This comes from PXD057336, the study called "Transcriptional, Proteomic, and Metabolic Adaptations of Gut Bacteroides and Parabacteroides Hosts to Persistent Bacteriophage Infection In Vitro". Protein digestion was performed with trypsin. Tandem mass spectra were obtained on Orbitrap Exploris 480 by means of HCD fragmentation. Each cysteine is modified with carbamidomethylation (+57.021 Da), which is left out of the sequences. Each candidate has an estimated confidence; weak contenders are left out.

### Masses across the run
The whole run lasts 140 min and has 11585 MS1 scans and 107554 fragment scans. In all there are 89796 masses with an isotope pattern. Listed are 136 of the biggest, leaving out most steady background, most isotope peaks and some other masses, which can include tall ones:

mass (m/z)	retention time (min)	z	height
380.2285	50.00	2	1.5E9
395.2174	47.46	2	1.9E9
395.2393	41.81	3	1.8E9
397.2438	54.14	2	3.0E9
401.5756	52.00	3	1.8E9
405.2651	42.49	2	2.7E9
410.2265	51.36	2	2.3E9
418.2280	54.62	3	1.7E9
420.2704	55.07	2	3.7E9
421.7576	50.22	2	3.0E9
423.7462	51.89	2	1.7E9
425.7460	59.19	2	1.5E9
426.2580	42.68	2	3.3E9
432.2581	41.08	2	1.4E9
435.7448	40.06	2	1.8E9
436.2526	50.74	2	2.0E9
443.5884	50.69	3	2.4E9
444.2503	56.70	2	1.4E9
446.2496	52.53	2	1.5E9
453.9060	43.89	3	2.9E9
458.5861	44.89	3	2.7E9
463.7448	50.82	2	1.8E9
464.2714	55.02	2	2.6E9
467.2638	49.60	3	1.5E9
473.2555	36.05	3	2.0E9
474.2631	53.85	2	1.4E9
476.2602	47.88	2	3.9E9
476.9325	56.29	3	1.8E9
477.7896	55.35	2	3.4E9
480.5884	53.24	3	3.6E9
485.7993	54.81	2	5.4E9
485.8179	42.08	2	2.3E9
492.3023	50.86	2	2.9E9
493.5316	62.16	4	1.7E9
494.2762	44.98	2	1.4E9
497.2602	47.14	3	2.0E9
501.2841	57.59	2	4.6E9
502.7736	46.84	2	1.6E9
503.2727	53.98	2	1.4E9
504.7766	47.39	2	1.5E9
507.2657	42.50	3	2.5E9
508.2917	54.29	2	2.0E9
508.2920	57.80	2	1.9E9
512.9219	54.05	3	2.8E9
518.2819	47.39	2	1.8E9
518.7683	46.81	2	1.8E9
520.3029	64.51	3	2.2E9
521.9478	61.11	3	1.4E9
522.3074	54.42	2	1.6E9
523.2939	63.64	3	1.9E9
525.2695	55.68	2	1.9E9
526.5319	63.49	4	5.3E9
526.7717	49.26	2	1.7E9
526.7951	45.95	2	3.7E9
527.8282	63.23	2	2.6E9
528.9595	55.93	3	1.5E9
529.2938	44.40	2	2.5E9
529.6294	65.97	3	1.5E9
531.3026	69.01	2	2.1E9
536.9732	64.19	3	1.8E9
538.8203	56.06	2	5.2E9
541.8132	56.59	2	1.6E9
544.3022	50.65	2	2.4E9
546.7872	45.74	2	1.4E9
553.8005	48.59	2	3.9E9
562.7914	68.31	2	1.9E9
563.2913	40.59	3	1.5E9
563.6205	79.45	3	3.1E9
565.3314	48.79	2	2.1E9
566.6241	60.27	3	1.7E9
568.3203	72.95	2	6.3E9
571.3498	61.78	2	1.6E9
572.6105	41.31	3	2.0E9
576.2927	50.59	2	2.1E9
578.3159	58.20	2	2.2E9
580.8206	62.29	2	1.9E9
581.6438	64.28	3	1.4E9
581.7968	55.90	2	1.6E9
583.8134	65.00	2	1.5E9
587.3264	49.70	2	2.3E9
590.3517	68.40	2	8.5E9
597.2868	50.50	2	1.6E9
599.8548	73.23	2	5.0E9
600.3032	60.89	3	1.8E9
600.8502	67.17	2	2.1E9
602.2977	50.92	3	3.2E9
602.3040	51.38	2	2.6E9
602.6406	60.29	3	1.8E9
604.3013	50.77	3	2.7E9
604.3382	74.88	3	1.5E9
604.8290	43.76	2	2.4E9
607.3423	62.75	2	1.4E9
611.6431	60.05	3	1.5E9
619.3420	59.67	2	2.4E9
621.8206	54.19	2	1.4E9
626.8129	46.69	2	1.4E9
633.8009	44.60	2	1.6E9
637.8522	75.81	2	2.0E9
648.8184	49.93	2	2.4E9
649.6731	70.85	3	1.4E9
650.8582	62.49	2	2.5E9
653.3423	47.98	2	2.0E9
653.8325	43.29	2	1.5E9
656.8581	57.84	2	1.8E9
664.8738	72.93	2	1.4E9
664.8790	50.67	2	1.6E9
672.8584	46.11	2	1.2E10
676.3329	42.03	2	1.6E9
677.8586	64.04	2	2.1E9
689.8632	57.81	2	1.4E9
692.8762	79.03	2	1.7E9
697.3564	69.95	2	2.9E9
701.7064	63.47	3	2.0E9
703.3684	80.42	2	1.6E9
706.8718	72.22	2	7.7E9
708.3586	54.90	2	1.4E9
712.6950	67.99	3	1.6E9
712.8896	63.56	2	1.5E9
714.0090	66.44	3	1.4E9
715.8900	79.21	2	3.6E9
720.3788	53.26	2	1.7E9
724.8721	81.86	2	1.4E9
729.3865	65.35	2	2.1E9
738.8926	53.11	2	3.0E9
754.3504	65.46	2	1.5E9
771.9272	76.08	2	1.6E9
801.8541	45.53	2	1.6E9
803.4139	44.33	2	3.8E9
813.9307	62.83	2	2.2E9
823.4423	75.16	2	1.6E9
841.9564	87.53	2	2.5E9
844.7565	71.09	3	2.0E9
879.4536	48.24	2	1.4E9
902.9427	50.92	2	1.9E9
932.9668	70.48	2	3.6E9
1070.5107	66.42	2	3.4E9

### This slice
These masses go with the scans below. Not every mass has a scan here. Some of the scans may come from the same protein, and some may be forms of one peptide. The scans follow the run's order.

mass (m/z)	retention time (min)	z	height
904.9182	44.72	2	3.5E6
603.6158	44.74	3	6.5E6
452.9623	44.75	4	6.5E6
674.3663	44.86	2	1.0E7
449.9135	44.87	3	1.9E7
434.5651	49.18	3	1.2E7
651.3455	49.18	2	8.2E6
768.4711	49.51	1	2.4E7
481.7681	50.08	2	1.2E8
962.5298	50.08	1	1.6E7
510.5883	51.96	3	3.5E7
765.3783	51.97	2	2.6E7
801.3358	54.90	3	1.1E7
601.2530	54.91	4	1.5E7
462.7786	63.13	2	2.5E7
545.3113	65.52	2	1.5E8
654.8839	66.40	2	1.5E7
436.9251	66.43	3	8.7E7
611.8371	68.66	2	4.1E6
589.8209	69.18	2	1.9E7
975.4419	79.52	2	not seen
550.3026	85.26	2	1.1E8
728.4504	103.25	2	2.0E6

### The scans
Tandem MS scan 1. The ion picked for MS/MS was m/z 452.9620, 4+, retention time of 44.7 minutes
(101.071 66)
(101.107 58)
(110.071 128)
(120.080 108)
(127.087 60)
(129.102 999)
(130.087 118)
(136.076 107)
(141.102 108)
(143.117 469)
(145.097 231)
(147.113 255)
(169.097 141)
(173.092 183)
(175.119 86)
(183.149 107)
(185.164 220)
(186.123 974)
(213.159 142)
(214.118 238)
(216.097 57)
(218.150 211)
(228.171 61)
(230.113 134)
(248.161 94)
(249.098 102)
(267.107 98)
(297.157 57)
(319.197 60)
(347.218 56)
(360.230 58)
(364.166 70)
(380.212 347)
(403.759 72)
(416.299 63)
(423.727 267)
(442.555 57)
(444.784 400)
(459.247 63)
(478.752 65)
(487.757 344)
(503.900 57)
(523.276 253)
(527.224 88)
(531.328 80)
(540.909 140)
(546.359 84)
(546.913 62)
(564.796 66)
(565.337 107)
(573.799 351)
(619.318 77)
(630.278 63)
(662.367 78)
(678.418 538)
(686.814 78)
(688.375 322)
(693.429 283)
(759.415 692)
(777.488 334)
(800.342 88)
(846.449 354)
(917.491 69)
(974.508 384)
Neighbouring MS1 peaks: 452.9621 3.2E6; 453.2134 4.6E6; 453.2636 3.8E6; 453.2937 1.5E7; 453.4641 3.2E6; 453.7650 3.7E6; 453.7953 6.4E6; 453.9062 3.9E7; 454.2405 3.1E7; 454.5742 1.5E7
Proposed peptide: GIEHIDESKCIYCGK [90%]
Peaks accounted for: {"129.102": "y1-H2O+", "186.123": "y2-H2O+", "143.117": "a2+", "147.113": "y1+", "110.071": "imm(H)", "130.087": "y1-NH3+", "136.076": "imm(Y)", "800.342": "y6+", "527.224": "y4+", "686.814": "y11++", "364.166": "y3+", "630.278": "y10++", "546.913": "y13+++", "101.107": "imm(K)", "503.900": "y12+++"}
Probably co-isolated: NVTAGASPMDIKR (3+, m/z 453.91): y1+ 175.119, b2+ 214.118, y3+ 416.299, y4+ 531.328, y5+ 662.367, y6+ 759.415, y7+ 846.449, y8+ 917.491, y9+ 974.508

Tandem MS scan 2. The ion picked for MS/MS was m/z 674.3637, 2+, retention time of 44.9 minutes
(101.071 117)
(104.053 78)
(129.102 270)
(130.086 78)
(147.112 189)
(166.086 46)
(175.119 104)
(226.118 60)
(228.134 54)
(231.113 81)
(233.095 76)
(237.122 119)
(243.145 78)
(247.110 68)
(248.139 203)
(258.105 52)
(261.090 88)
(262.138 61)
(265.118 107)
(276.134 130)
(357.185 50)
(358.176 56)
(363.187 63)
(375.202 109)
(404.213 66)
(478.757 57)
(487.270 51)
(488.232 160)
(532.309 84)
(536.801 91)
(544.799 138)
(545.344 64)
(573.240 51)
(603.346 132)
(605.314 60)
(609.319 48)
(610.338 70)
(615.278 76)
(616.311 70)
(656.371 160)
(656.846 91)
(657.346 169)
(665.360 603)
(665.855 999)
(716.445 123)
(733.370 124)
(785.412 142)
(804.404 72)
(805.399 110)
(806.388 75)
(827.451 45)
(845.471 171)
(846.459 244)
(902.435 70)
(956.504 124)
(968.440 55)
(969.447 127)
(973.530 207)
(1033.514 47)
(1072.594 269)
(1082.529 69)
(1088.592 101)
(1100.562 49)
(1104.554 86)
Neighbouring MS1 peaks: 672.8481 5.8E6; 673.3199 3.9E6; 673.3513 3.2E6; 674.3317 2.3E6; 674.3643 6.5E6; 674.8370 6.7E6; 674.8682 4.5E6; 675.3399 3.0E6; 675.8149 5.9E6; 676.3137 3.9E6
Proposed peptide: QFVQELAKQEK [99%]
Peaks accounted for: {"665.855": "parent-NH3++", "665.360": "parent-H2O++", "129.102": "y1-H2O+", "973.530": "y8+", "248.139": "a2+", "147.112": "y1+", "845.471": "y7+", "603.346": "y5+", "276.134": "b2+", "956.504": "y8-NH3+", "101.071": "a1+", "375.202": "b3+", "532.309": "y4+", "130.086": "y1-NH3+", "615.278": "b5-NH3+", "610.338": "y10++", "404.213": "y3+", "478.757": "y8-NH3++", "358.176": "b3-NH3+", "228.134": "int. VQ", "487.270": "y8++"}
Probably co-isolated: MENKIQELTDK (2+, m/z 674.84): b2+ 261.090, y2+ 262.138, y3+ 363.187, y5+ 605.314, b5+ 616.311, y6+ 733.370, y7+ 846.459, y9+ 1088.592

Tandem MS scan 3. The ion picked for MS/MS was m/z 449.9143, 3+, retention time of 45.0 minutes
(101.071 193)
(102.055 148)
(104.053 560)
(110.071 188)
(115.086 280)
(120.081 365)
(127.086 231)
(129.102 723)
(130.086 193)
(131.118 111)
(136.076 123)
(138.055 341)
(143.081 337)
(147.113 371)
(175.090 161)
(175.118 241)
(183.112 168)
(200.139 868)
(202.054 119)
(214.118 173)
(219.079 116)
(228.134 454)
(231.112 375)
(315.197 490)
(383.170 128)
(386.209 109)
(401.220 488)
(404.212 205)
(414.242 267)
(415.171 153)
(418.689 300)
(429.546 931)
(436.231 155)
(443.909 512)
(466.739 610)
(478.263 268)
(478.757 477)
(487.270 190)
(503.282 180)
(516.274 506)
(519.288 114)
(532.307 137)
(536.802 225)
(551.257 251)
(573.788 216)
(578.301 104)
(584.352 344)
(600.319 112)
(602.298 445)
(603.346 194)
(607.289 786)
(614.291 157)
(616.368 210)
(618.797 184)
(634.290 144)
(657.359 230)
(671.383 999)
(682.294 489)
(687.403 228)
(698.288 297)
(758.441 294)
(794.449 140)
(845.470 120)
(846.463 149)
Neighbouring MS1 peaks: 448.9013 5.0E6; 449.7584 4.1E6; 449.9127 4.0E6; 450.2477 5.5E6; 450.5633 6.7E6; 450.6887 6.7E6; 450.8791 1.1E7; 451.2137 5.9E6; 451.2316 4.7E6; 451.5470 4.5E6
The same neutral mass as scan 2, in a different charge state and at about the same time. The peaks in common include that scan's y1+, y3+, y4+, y5+, y7+ and y8++.
Proposed peptide: QFVQELAKQEK [99%]
Peaks accounted for: {"129.102": "y1-H2O+", "443.909": "parent-H2O+++", "478.757": "y8-NH3++", "147.113": "y1+", "120.081": "imm(F)", "478.263": "y8-H2O++", "404.212": "y3+", "603.346": "y5+", "130.086": "y1-NH3+", "101.071": "a1+", "487.270": "y8++", "614.291": "b5-H2O+", "102.055": "imm(E)", "532.307": "y4+", "845.470": "y7+"}

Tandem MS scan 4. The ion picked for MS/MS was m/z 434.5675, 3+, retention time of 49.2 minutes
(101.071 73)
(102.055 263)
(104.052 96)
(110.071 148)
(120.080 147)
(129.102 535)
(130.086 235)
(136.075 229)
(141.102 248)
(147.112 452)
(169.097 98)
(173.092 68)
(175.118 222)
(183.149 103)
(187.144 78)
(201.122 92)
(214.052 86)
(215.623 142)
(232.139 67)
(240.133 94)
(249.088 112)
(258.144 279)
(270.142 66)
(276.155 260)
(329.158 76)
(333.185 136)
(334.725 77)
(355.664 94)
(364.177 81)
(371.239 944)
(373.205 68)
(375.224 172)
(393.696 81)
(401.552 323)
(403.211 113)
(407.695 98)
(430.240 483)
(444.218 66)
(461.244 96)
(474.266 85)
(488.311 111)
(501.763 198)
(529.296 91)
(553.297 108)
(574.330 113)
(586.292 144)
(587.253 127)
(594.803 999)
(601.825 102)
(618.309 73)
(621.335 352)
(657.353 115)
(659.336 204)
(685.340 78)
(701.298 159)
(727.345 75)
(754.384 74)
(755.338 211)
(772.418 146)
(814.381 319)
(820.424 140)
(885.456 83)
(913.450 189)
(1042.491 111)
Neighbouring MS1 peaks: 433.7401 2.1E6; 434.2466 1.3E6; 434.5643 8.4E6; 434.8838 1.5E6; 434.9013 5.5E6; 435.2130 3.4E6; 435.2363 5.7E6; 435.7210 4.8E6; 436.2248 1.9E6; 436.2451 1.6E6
Proposed peptide: LWRDNELVEK [99%]
Peaks accounted for: {"594.803": "y9++", "129.102": "y1-H2O+", "147.112": "y1+", "814.381": "b6+", "258.144": "y2-H2O+", "102.055": "imm(E)", "276.155": "y2+", "130.086": "y1-NH3+", "501.763": "y8++", "375.224": "y3+", "586.292": "y9-NH3++", "488.311": "y4+", "407.695": "b6++", "685.340": "b5+"}

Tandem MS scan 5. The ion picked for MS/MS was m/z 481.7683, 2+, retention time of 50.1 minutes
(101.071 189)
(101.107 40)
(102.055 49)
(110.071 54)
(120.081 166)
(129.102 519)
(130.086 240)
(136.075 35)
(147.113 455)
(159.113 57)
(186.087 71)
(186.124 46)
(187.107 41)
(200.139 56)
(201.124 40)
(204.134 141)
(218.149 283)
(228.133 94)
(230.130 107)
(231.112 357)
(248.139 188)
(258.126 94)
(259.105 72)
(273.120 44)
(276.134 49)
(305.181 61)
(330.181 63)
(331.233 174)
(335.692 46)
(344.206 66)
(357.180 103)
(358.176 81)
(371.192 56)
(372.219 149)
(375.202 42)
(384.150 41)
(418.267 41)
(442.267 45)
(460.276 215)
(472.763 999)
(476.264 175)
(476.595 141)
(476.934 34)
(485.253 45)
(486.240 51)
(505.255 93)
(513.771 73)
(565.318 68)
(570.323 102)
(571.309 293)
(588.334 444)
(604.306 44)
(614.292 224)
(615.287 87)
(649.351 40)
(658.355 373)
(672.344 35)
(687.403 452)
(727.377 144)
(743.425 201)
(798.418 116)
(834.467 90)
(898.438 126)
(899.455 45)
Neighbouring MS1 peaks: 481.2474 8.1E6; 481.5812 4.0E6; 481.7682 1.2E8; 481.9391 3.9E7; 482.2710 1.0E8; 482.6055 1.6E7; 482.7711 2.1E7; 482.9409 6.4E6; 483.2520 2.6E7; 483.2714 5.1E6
Compared with scan 2, the neutral mass is about 385.19 Da lighter. Shared peaks include that scan's b2+, b3+ and y1+. Moved by the same mass: that scan's y5+ to 218.149 (y2+ here), y7+ to 460.276 (y4+ here), y8+ to 588.334 (y5+ here).
Proposed peptide: QFVQELAK [99%]
Peaks accounted for: {"472.763": "parent-H2O++", "129.102": "y1-H2O+", "147.113": "y1+", "687.403": "y6+", "588.334": "y5+", "571.309": "y5-NH3+", "218.149": "y2+", "130.086": "y1-NH3+", "614.292": "b5-H2O+", "460.276": "y4+", "101.071": "a1+", "248.139": "a2+", "331.233": "y3+", "120.081": "imm(F)", "727.377": "b6-H2O+", "798.418": "b7-H2O+", "570.323": "y5-H2O+", "228.133": "int. VQ", "258.126": "b2-H2O+", "834.467": "y7+", "358.176": "b3-NH3+", "259.105": "b2-NH3+", "344.206": "y6++", "200.139": "y2-H2O+", "371.192": "int. QEL", "102.055": "imm(E)", "276.134": "b2+", "335.692": "y6-NH3++", "442.267": "y4-H2O+", "485.253": "b4-H2O+", "375.202": "b3+", "201.124": "y2-NH3+", "101.107": "imm(K)"}

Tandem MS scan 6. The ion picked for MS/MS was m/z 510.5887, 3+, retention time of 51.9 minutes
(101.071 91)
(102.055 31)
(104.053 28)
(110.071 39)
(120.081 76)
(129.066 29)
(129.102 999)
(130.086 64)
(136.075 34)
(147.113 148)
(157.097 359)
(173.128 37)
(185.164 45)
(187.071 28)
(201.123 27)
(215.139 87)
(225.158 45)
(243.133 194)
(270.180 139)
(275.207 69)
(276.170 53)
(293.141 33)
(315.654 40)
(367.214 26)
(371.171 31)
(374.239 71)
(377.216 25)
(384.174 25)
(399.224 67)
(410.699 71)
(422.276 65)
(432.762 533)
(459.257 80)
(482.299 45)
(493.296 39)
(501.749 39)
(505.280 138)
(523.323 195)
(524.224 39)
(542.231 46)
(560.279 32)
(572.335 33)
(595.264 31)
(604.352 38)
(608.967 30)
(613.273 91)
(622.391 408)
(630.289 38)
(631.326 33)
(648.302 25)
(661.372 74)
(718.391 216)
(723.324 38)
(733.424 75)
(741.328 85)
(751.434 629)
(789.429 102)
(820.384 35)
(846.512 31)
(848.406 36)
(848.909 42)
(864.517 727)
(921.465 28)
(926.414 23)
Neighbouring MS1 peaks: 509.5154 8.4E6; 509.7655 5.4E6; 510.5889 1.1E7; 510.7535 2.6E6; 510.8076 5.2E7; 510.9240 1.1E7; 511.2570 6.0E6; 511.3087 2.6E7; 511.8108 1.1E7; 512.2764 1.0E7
Proposed peptide: EAHGFAQAGGVMGAVK [99%]
Peaks accounted for: {"129.102": "y1-H2O+", "718.391": "y8+", "147.113": "y1+", "505.280": "y5+", "789.429": "y9+", "101.071": "imm(Q)", "613.273": "b6+", "741.328": "b7+", "120.081": "imm(F)", "661.372": "y7+", "374.239": "y4+", "130.086": "y1-NH3+", "542.231": "b5+", "110.071": "imm(H)", "524.224": "b5-H2O+", "723.324": "b7-H2O+", "604.352": "y6+", "102.055": "a1+", "371.171": "b7++", "595.264": "b6-H2O+", "104.053": "imm(M)", "926.414": "b10+"}
Probably co-isolated: GVLEVTFKK (2+, m/z 510.81): b2+ 157.097, b3+ 270.180, y2+ 275.207, b4+ 399.224, y3+ 422.276, y4+ 523.323, y5+ 622.391, y6+ 751.434, y7+ 864.517

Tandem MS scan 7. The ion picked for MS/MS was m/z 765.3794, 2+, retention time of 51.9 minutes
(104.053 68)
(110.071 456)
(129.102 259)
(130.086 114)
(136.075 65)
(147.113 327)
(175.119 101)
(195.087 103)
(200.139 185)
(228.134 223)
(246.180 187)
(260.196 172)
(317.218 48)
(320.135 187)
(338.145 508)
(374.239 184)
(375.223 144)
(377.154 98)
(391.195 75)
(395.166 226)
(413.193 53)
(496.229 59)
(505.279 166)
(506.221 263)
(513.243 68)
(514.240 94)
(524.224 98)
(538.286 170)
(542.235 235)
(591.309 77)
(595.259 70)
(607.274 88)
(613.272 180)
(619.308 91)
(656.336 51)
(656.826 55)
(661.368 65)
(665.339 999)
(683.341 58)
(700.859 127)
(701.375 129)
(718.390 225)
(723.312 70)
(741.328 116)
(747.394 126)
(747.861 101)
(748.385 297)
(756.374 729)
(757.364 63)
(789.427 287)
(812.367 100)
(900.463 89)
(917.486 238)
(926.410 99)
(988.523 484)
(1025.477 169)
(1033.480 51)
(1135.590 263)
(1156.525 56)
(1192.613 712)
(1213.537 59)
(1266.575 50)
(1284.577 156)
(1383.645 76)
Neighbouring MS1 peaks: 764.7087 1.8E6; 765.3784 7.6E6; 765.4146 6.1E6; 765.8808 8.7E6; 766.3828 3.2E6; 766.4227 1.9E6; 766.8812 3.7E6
Same neutral mass as scan 6, at another charge and at about the same time. The peaks in common include scan 6's b7+, b10+, y1+, y4+, y5+, y7+, y8+ and y9+.
Proposed peptide: EAHGFAQAGGVMGAVK [99%]
Peaks accounted for: {"665.339": "y14++", "756.374": "parent-H2O++", "1192.613": "y13+", "338.145": "b3+", "988.523": "y11+", "110.071": "imm(H)", "147.113": "y1+", "789.427": "y9+", "1135.590": "y12+", "129.102": "y1-H2O+", "917.486": "y10+", "542.235": "b5+", "395.166": "b4+", "718.390": "y8+", "228.134": "int. GAV", "320.135": "b3-H2O+", "246.180": "y2+", "374.239": "y4+", "613.272": "b6+", "1025.477": "b11+", "505.279": "y5+", "1284.577": "b14+", "700.859": "y15++", "741.328": "b7+", "130.086": "y1-NH3+", "195.087": "int. HG", "812.367": "b8+", "926.410": "b10+", "377.154": "b4-H2O+", "524.224": "b5-H2O+", "514.240": "a5+", "900.463": "y10-NH3+", "607.274": "b13++", "1383.645": "b15+", "595.259": "b6-H2O+", "513.243": "b11++", "104.053": "imm(M)", "661.368": "y7+", "1213.537": "b13+", "1156.525": "b12+", "656.826": "y14-NH3++", "413.193": "int. AHGF", "1266.575": "b14-H2O+", "317.218": "y3+"}

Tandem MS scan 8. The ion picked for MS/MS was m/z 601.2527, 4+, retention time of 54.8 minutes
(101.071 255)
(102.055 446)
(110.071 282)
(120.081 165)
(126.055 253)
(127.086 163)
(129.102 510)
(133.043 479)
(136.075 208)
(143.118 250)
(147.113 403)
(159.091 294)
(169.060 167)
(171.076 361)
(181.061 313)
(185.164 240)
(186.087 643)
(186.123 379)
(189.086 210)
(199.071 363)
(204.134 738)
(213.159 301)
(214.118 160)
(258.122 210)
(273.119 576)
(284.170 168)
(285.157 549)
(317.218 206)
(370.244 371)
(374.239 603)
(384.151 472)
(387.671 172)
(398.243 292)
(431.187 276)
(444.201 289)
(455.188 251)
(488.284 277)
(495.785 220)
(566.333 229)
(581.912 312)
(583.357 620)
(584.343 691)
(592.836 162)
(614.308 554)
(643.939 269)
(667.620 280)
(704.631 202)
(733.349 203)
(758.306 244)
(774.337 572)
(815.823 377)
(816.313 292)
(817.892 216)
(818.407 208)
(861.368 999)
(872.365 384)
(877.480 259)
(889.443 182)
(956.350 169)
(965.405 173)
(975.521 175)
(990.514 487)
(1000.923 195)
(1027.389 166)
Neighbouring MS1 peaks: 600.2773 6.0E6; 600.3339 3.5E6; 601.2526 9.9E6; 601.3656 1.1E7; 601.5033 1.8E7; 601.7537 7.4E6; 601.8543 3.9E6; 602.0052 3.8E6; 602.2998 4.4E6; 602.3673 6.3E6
Proposed peptide: ESGQAWIDHDECISCGICHK [99%]
Peaks accounted for: {"861.368": "y7+", "273.119": "int. SGQ", "774.337": "y6+", "614.308": "y5+", "129.102": "y1-H2O+", "133.043": "imm(C(cam))", "384.151": "b4-H2O+", "102.055": "a1+", "147.113": "y1+", "872.365": "y14++", "815.823": "y13++", "199.071": "b2-H2O+", "581.912": "y14+++", "159.091": "imm(W)", "444.201": "y3+", "110.071": "imm(H)", "667.620": "y16+++", "431.187": "y7++", "643.939": "y15+++", "101.071": "imm(Q)", "455.188": "b5-H2O+", "758.306": "y12++", "189.086": "a2+", "1000.923": "y16++", "965.405": "y15++", "387.671": "y6++", "284.170": "y2+"}

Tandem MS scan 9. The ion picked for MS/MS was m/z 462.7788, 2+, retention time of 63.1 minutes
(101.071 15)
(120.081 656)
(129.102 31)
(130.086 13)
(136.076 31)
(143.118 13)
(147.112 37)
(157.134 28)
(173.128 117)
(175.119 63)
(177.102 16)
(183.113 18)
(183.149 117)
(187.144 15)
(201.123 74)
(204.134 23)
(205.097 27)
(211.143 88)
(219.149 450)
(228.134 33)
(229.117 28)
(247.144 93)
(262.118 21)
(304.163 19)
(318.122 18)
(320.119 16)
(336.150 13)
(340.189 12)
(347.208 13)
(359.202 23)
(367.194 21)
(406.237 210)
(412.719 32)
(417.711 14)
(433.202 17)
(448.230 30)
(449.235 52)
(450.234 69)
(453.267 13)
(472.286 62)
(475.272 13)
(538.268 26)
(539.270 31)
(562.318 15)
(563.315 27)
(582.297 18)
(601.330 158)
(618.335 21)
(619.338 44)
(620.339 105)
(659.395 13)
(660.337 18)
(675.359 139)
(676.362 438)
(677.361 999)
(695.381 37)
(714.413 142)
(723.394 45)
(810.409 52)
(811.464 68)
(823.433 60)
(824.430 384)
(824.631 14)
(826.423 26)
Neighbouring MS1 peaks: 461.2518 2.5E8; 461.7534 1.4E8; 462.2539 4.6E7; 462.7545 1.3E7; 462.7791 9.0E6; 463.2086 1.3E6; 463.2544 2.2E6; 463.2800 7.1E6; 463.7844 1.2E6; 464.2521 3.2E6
Proposed peptide: LPIELSPR [99%]
Peaks accounted for: {"406.237": "y7++", "601.330": "y5+", "714.413": "y6+", "183.149": "a2+", "211.143": "b2+", "811.464": "y7+", "175.119": "y1+", "472.286": "y4+", "228.134": "y4-NH3++", "359.202": "y3+", "453.267": "b4+"}
Probably co-isolated: VFGGILCR (2+, m/z 461.25): b2+ 247.144, b3+ 304.163, y3+ 448.230, y5+ 618.335, y6+ 675.359

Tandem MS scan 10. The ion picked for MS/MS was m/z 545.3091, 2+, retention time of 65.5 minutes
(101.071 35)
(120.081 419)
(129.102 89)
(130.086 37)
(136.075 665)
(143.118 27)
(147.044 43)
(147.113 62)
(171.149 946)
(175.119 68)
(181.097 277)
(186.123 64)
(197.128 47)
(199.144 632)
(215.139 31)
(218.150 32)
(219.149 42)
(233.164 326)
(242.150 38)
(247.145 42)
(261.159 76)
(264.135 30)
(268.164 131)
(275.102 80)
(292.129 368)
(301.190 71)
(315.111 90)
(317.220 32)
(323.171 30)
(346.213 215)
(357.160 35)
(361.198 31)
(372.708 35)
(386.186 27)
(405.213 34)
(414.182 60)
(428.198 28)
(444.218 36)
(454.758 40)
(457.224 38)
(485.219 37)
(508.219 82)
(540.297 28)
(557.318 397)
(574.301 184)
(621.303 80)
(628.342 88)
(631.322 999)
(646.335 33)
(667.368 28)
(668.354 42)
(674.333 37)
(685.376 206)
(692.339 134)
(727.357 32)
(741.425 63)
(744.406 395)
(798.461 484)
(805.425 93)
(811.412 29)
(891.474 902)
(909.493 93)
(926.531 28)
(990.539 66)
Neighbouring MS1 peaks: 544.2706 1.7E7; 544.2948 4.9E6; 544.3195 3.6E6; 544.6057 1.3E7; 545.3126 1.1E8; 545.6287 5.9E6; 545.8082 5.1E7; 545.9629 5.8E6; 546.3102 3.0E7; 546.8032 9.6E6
Proposed peptide: VVFIGPCVAK [99%]
Peaks accounted for: {"631.322": "y6+", "171.149": "a2+", "891.474": "y8+", "199.144": "b2+", "120.081": "imm(F)", "744.406": "y7+", "233.164": "int. FI-CO", "346.213": "b3+", "574.301": "y5+", "268.164": "int. IGP", "315.111": "int. GPC", "129.102": "y1-H2O+", "261.159": "int. FI", "990.539": "y9+", "147.113": "y1+", "414.182": "int. GPCV", "219.149": "int. VF-CO", "247.145": "int. VF", "130.086": "y1-NH3+", "357.160": "int. PCV", "372.708": "y7++", "218.150": "y2+", "317.220": "y3+", "428.198": "int. IGPC"}
Probably co-isolated: YQIQPVWR (2+, m/z 545.29): y1+ 175.119, b2+ 292.129, y2+ 361.198, b3+ 405.213, y4+ 557.318, y5+ 685.376, y6+ 798.461

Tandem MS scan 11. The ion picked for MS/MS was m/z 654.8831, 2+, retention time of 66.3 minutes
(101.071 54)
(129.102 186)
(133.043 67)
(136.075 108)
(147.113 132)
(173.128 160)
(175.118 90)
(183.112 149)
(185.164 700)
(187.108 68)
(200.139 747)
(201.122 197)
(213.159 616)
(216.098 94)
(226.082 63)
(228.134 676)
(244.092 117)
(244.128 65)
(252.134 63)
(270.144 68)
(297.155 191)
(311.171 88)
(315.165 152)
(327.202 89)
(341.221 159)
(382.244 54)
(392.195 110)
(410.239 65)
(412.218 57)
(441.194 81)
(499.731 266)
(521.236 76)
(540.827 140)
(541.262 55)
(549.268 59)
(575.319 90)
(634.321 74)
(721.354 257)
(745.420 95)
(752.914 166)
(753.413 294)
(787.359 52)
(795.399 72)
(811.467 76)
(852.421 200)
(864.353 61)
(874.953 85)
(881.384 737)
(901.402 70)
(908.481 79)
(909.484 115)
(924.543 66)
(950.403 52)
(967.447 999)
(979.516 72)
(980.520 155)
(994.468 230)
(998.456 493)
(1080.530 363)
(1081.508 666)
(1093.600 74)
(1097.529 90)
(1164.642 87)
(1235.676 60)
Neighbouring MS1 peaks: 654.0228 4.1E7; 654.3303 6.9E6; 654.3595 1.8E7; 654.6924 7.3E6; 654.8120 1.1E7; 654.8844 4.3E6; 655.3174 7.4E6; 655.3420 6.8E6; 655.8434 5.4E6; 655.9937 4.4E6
Proposed peptide: IDRLPIELSPR [90%]
Peaks accounted for: {"201.122": "a2+", "540.827": "y9++", "175.118": "y1+", "811.467": "y7+", "924.543": "y8+", "410.239": "b7-H2O++"}
Probably co-isolated: IVNEPTAAALAYGIDKANK (3+, m/z 653.69): y1+ 147.113, b2+ 213.159, b3+ 327.202, y5+ 575.319, y7+ 745.420, y8+ 908.481, y9+ 979.516

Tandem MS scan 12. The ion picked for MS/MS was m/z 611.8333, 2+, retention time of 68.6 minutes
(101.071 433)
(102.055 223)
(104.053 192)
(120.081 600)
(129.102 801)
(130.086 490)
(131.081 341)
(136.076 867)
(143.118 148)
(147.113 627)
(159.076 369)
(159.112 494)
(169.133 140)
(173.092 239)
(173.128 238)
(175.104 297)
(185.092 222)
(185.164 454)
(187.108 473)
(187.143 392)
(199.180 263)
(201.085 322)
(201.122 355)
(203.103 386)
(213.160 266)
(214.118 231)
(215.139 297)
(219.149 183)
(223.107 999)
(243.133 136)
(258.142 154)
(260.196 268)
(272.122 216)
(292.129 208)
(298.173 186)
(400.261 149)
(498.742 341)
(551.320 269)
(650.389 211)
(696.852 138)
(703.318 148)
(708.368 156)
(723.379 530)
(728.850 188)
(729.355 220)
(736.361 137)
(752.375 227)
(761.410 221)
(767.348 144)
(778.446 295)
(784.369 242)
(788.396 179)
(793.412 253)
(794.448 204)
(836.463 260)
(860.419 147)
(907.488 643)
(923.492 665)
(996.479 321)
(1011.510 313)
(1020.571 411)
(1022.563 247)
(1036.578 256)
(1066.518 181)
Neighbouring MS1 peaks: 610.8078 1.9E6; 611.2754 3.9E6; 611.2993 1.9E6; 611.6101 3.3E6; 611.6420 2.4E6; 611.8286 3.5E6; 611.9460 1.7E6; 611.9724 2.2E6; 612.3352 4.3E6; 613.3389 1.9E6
Proposed peptide: TTIEQVYGALK [90%]
Peaks accounted for: {"136.076": "imm(Y)", "129.102": "y1-H2O+", "907.488": "y8+", "147.113": "y1+", "130.086": "y1-NH3+", "101.071": "imm(Q)", "1020.571": "y9+", "203.103": "b2+", "778.446": "y7+", "551.320": "y5+", "260.196": "y2+", "102.055": "imm(E)", "185.092": "b2-H2O+", "650.389": "y6+", "292.129": "int. YGA", "298.173": "b3-H2O+"}

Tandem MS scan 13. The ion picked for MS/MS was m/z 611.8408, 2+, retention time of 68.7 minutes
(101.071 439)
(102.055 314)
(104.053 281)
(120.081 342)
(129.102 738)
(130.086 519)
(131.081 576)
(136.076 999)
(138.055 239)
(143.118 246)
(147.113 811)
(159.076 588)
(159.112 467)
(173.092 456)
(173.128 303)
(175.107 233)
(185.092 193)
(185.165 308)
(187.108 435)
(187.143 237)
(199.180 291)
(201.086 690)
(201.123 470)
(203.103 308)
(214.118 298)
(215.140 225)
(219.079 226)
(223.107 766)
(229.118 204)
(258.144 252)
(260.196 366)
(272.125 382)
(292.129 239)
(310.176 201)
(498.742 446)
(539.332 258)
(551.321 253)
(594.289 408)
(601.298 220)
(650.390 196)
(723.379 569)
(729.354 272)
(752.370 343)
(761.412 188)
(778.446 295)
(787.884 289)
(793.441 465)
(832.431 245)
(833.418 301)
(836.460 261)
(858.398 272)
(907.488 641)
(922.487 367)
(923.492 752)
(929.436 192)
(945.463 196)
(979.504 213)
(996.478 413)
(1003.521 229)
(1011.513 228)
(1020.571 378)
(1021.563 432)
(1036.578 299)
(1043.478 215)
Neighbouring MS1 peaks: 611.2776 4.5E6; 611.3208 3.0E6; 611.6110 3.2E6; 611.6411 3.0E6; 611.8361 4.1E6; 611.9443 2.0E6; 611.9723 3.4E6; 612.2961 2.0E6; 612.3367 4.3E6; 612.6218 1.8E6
The same precursor as scan 12 and at about the same time. Shared peaks include that scan's b2+, y1+, y2+, y5+, y6+, y7+, y8+ and y9+.
Proposed peptide: TTIEQVYGALK [90%]
Peaks accounted for: {"136.076": "imm(Y)", "147.113": "y1+", "129.102": "y1-H2O+", "907.488": "y8+", "130.086": "y1-NH3+", "101.071": "imm(Q)", "1020.571": "y9+", "260.196": "y2+", "102.055": "imm(E)", "203.103": "b2+", "778.446": "y7+", "551.321": "y5+", "292.129": "int. YGA", "175.107": "a2+", "945.463": "b9-H2O+", "650.390": "y6+", "185.092": "b2-H2O+", "761.412": "y7-NH3+"}

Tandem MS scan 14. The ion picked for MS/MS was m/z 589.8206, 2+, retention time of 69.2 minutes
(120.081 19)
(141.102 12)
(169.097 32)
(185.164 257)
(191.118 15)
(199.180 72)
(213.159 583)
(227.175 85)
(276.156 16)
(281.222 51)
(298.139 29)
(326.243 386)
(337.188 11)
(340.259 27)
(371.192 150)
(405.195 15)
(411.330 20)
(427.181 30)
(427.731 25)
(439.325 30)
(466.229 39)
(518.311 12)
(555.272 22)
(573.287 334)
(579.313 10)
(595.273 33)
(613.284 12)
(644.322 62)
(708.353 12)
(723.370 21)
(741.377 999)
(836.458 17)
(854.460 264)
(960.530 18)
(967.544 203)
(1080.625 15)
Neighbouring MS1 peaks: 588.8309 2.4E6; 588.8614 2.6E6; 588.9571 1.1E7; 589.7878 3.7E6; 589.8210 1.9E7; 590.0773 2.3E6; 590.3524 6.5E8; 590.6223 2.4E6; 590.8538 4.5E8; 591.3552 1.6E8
Proposed peptide: AFTNNIMIVR [60%]
Peaks accounted for: {"120.081": "imm(F)", "960.530": "y8+", "191.118": "a2+", "518.311": "y4+"}
Probably co-isolated: VLILPAPAEEK (2+, m/z 590.35): b2+ 213.159, y2+ 276.156, b3+ 326.243, y3+ 405.195, b4+ 439.325, y5+ 573.287, y6+ 644.322, y7+ 741.377, y8+ 854.460, y9+ 967.544, y10+ 1080.625

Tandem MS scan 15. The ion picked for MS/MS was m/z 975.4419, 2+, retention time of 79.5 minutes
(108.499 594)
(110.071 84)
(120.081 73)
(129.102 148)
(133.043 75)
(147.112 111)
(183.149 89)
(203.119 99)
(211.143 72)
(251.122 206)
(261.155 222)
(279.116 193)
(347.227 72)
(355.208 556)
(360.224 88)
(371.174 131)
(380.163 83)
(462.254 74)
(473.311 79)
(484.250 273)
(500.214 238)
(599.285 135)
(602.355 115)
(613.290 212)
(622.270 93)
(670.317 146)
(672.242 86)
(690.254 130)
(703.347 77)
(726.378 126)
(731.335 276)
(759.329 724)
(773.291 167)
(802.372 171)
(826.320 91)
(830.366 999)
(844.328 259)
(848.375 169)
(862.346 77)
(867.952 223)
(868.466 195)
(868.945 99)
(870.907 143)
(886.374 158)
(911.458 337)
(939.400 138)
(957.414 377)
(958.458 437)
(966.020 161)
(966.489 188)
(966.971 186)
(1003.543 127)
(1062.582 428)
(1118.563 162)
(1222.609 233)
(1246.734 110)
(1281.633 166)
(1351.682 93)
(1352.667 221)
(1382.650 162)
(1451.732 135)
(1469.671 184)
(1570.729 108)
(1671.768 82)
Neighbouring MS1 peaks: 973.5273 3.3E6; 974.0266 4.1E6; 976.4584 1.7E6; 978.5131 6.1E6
Proposed peptide: FMTTSCCPSYIELVNK [99%]
Peaks accounted for: {"1062.582": "y9+", "1222.609": "y10+", "261.155": "y2+", "251.122": "a2+", "279.116": "b2+", "1469.671": "y12+", "1382.650": "y11+", "129.102": "y1-H2O+", "602.355": "y5+", "147.112": "y1+", "1570.729": "y13+", "360.224": "y3+", "380.163": "b3+", "1671.768": "y14+", "473.311": "y4+", "133.043": "imm(C(cam))", "120.081": "imm(F)"}

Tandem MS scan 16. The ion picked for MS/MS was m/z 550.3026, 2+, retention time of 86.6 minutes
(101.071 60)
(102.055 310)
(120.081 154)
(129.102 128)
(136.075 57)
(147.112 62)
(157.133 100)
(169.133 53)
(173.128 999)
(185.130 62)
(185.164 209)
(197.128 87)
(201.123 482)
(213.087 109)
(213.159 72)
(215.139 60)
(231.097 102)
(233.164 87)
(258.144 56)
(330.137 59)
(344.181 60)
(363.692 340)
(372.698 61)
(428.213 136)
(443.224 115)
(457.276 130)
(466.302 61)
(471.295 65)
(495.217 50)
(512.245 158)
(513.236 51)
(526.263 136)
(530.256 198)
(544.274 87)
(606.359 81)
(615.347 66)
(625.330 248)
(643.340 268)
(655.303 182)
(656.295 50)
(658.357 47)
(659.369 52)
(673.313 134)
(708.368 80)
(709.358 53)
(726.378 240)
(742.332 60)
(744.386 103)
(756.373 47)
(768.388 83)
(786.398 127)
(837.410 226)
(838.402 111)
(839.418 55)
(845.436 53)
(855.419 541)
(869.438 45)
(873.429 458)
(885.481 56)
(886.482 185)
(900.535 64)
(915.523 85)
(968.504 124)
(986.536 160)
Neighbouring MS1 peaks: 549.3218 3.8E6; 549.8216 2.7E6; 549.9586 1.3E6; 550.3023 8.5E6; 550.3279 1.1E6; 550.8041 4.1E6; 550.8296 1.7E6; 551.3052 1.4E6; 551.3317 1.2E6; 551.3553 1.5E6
Proposed peptide: no confident match

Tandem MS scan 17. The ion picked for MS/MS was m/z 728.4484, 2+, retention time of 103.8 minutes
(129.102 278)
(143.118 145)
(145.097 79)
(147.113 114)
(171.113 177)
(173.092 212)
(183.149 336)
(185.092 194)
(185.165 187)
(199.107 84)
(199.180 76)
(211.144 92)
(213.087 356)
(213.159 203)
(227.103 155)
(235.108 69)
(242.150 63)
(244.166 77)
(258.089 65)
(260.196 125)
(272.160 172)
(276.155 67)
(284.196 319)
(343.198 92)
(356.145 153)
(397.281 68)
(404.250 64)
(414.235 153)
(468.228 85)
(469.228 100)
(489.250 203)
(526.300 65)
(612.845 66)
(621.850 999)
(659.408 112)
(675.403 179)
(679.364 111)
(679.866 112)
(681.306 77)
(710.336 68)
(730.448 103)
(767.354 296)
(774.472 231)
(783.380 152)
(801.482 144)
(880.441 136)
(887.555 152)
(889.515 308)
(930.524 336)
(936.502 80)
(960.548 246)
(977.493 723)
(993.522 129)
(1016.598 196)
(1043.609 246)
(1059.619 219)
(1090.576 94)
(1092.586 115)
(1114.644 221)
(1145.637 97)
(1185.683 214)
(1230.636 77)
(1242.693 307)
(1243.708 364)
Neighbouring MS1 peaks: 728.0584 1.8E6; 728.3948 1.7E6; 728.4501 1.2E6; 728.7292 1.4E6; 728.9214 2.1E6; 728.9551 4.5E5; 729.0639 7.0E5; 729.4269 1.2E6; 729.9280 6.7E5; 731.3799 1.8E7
Proposed peptide: IVAIVAPSILGQFK [90%]
Peaks accounted for: {"284.196": "b3+", "889.515": "y8+", "129.102": "y1-H2O+", "960.548": "y9+", "1059.619": "y10+", "213.159": "b2+", "185.165": "a2+", "147.113": "y1+", "397.281": "b4+"}
Probably co-isolated: TAVAAIEAAGGSVVKL (2+, m/z 728.92): b2+ 173.092, y2+ 260.196, b3+ 272.160, b4+ 343.198, b5+ 414.235, y7+ 659.408, y8+ 730.448, y9+ 801.482, y10+ 930.524, y11+ 1043.609, y12+ 1114.644, y13+ 1185.683

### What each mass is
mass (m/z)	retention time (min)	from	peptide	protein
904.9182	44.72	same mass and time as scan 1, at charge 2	GIEHIDESKCIYCGK	4Fe-4S dicluster domain-containing protein (A0A414KZL5)
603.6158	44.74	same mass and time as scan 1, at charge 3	GIEHIDESKCIYCGK	4Fe-4S dicluster domain-containing protein (A0A414KZL5)
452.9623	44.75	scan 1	GIEHIDESKCIYCGK	4Fe-4S dicluster domain-containing protein (A0A414KZL5)
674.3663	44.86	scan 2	QFVQELAKQEK	4Fe-4S dicluster domain-containing protein (A0A414KZL5)
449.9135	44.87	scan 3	QFVQELAKQEK	4Fe-4S dicluster domain-containing protein (A0A414KZL5)
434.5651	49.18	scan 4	LWRDNELVEK	4Fe-4S dicluster domain-containing protein (A0A414KZL5)
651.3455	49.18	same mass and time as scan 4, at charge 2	LWRDNELVEK	4Fe-4S dicluster domain-containing protein (A0A414KZL5)
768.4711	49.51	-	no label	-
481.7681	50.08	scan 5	QFVQELAK	4Fe-4S dicluster domain-containing protein (A0A414KZL5)
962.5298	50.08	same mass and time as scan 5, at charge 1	QFVQELAK	4Fe-4S dicluster domain-containing protein (A0A414KZL5)
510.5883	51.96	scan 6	EAHGFAQAGGVMGAVK	4Fe-4S dicluster domain-containing protein (A0A414KZL5)
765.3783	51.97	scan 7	EAHGFAQAGGVMGAVK	4Fe-4S dicluster domain-containing protein (A0A414KZL5)
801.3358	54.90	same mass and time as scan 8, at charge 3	ESGQAWIDHDECISCGICHK	4Fe-4S dicluster domain-containing protein (A0A414KZL5)
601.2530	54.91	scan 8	ESGQAWIDHDECISCGICHK	4Fe-4S dicluster domain-containing protein (A0A414KZL5)
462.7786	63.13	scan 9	LPIELSPR	4Fe-4S dicluster domain-containing protein (A0A414KZL5)
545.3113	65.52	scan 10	VVFIGPCVAK	4Fe-4S dicluster domain-containing protein (A0A414KZL5)
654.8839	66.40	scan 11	IDRLPIELSPR	4Fe-4S dicluster domain-containing protein (A0A414KZL5)
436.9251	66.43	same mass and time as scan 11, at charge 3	IDRLPIELSPR	4Fe-4S dicluster domain-containing protein (A0A414KZL5)
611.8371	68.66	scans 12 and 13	TTIEQVYGALK	4Fe-4S dicluster domain-containing protein (A0A414KZL5)
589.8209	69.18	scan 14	AFTNNIMIVR (uncertain)	4Fe-4S dicluster domain-containing protein (A0A414KZL5), if the peptide is right
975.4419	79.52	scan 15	FMTTSCCPSYIELVNK	4Fe-4S dicluster domain-containing protein (A0A414KZL5)
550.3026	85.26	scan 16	no label	-
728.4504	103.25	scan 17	IVAIVAPSILGQFK	4Fe-4S dicluster domain-containing protein (A0A414KZL5)

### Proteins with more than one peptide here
- Scans 1, 2, 3, 4, 5, 6, 7, 8, 9, 10, 11, 12, 13, 15 and 17: 12 peptides of 4Fe-4S dicluster domain-containing protein (DW712_22790, A0A414KZL5, Bacteroides intestinalis). These scans cover residues 21-41, 143-162, 191-205, 234-258, 293-308, 340-349, 394-409 and 474-484 of its 486 residues. Scan 14 may belong here too.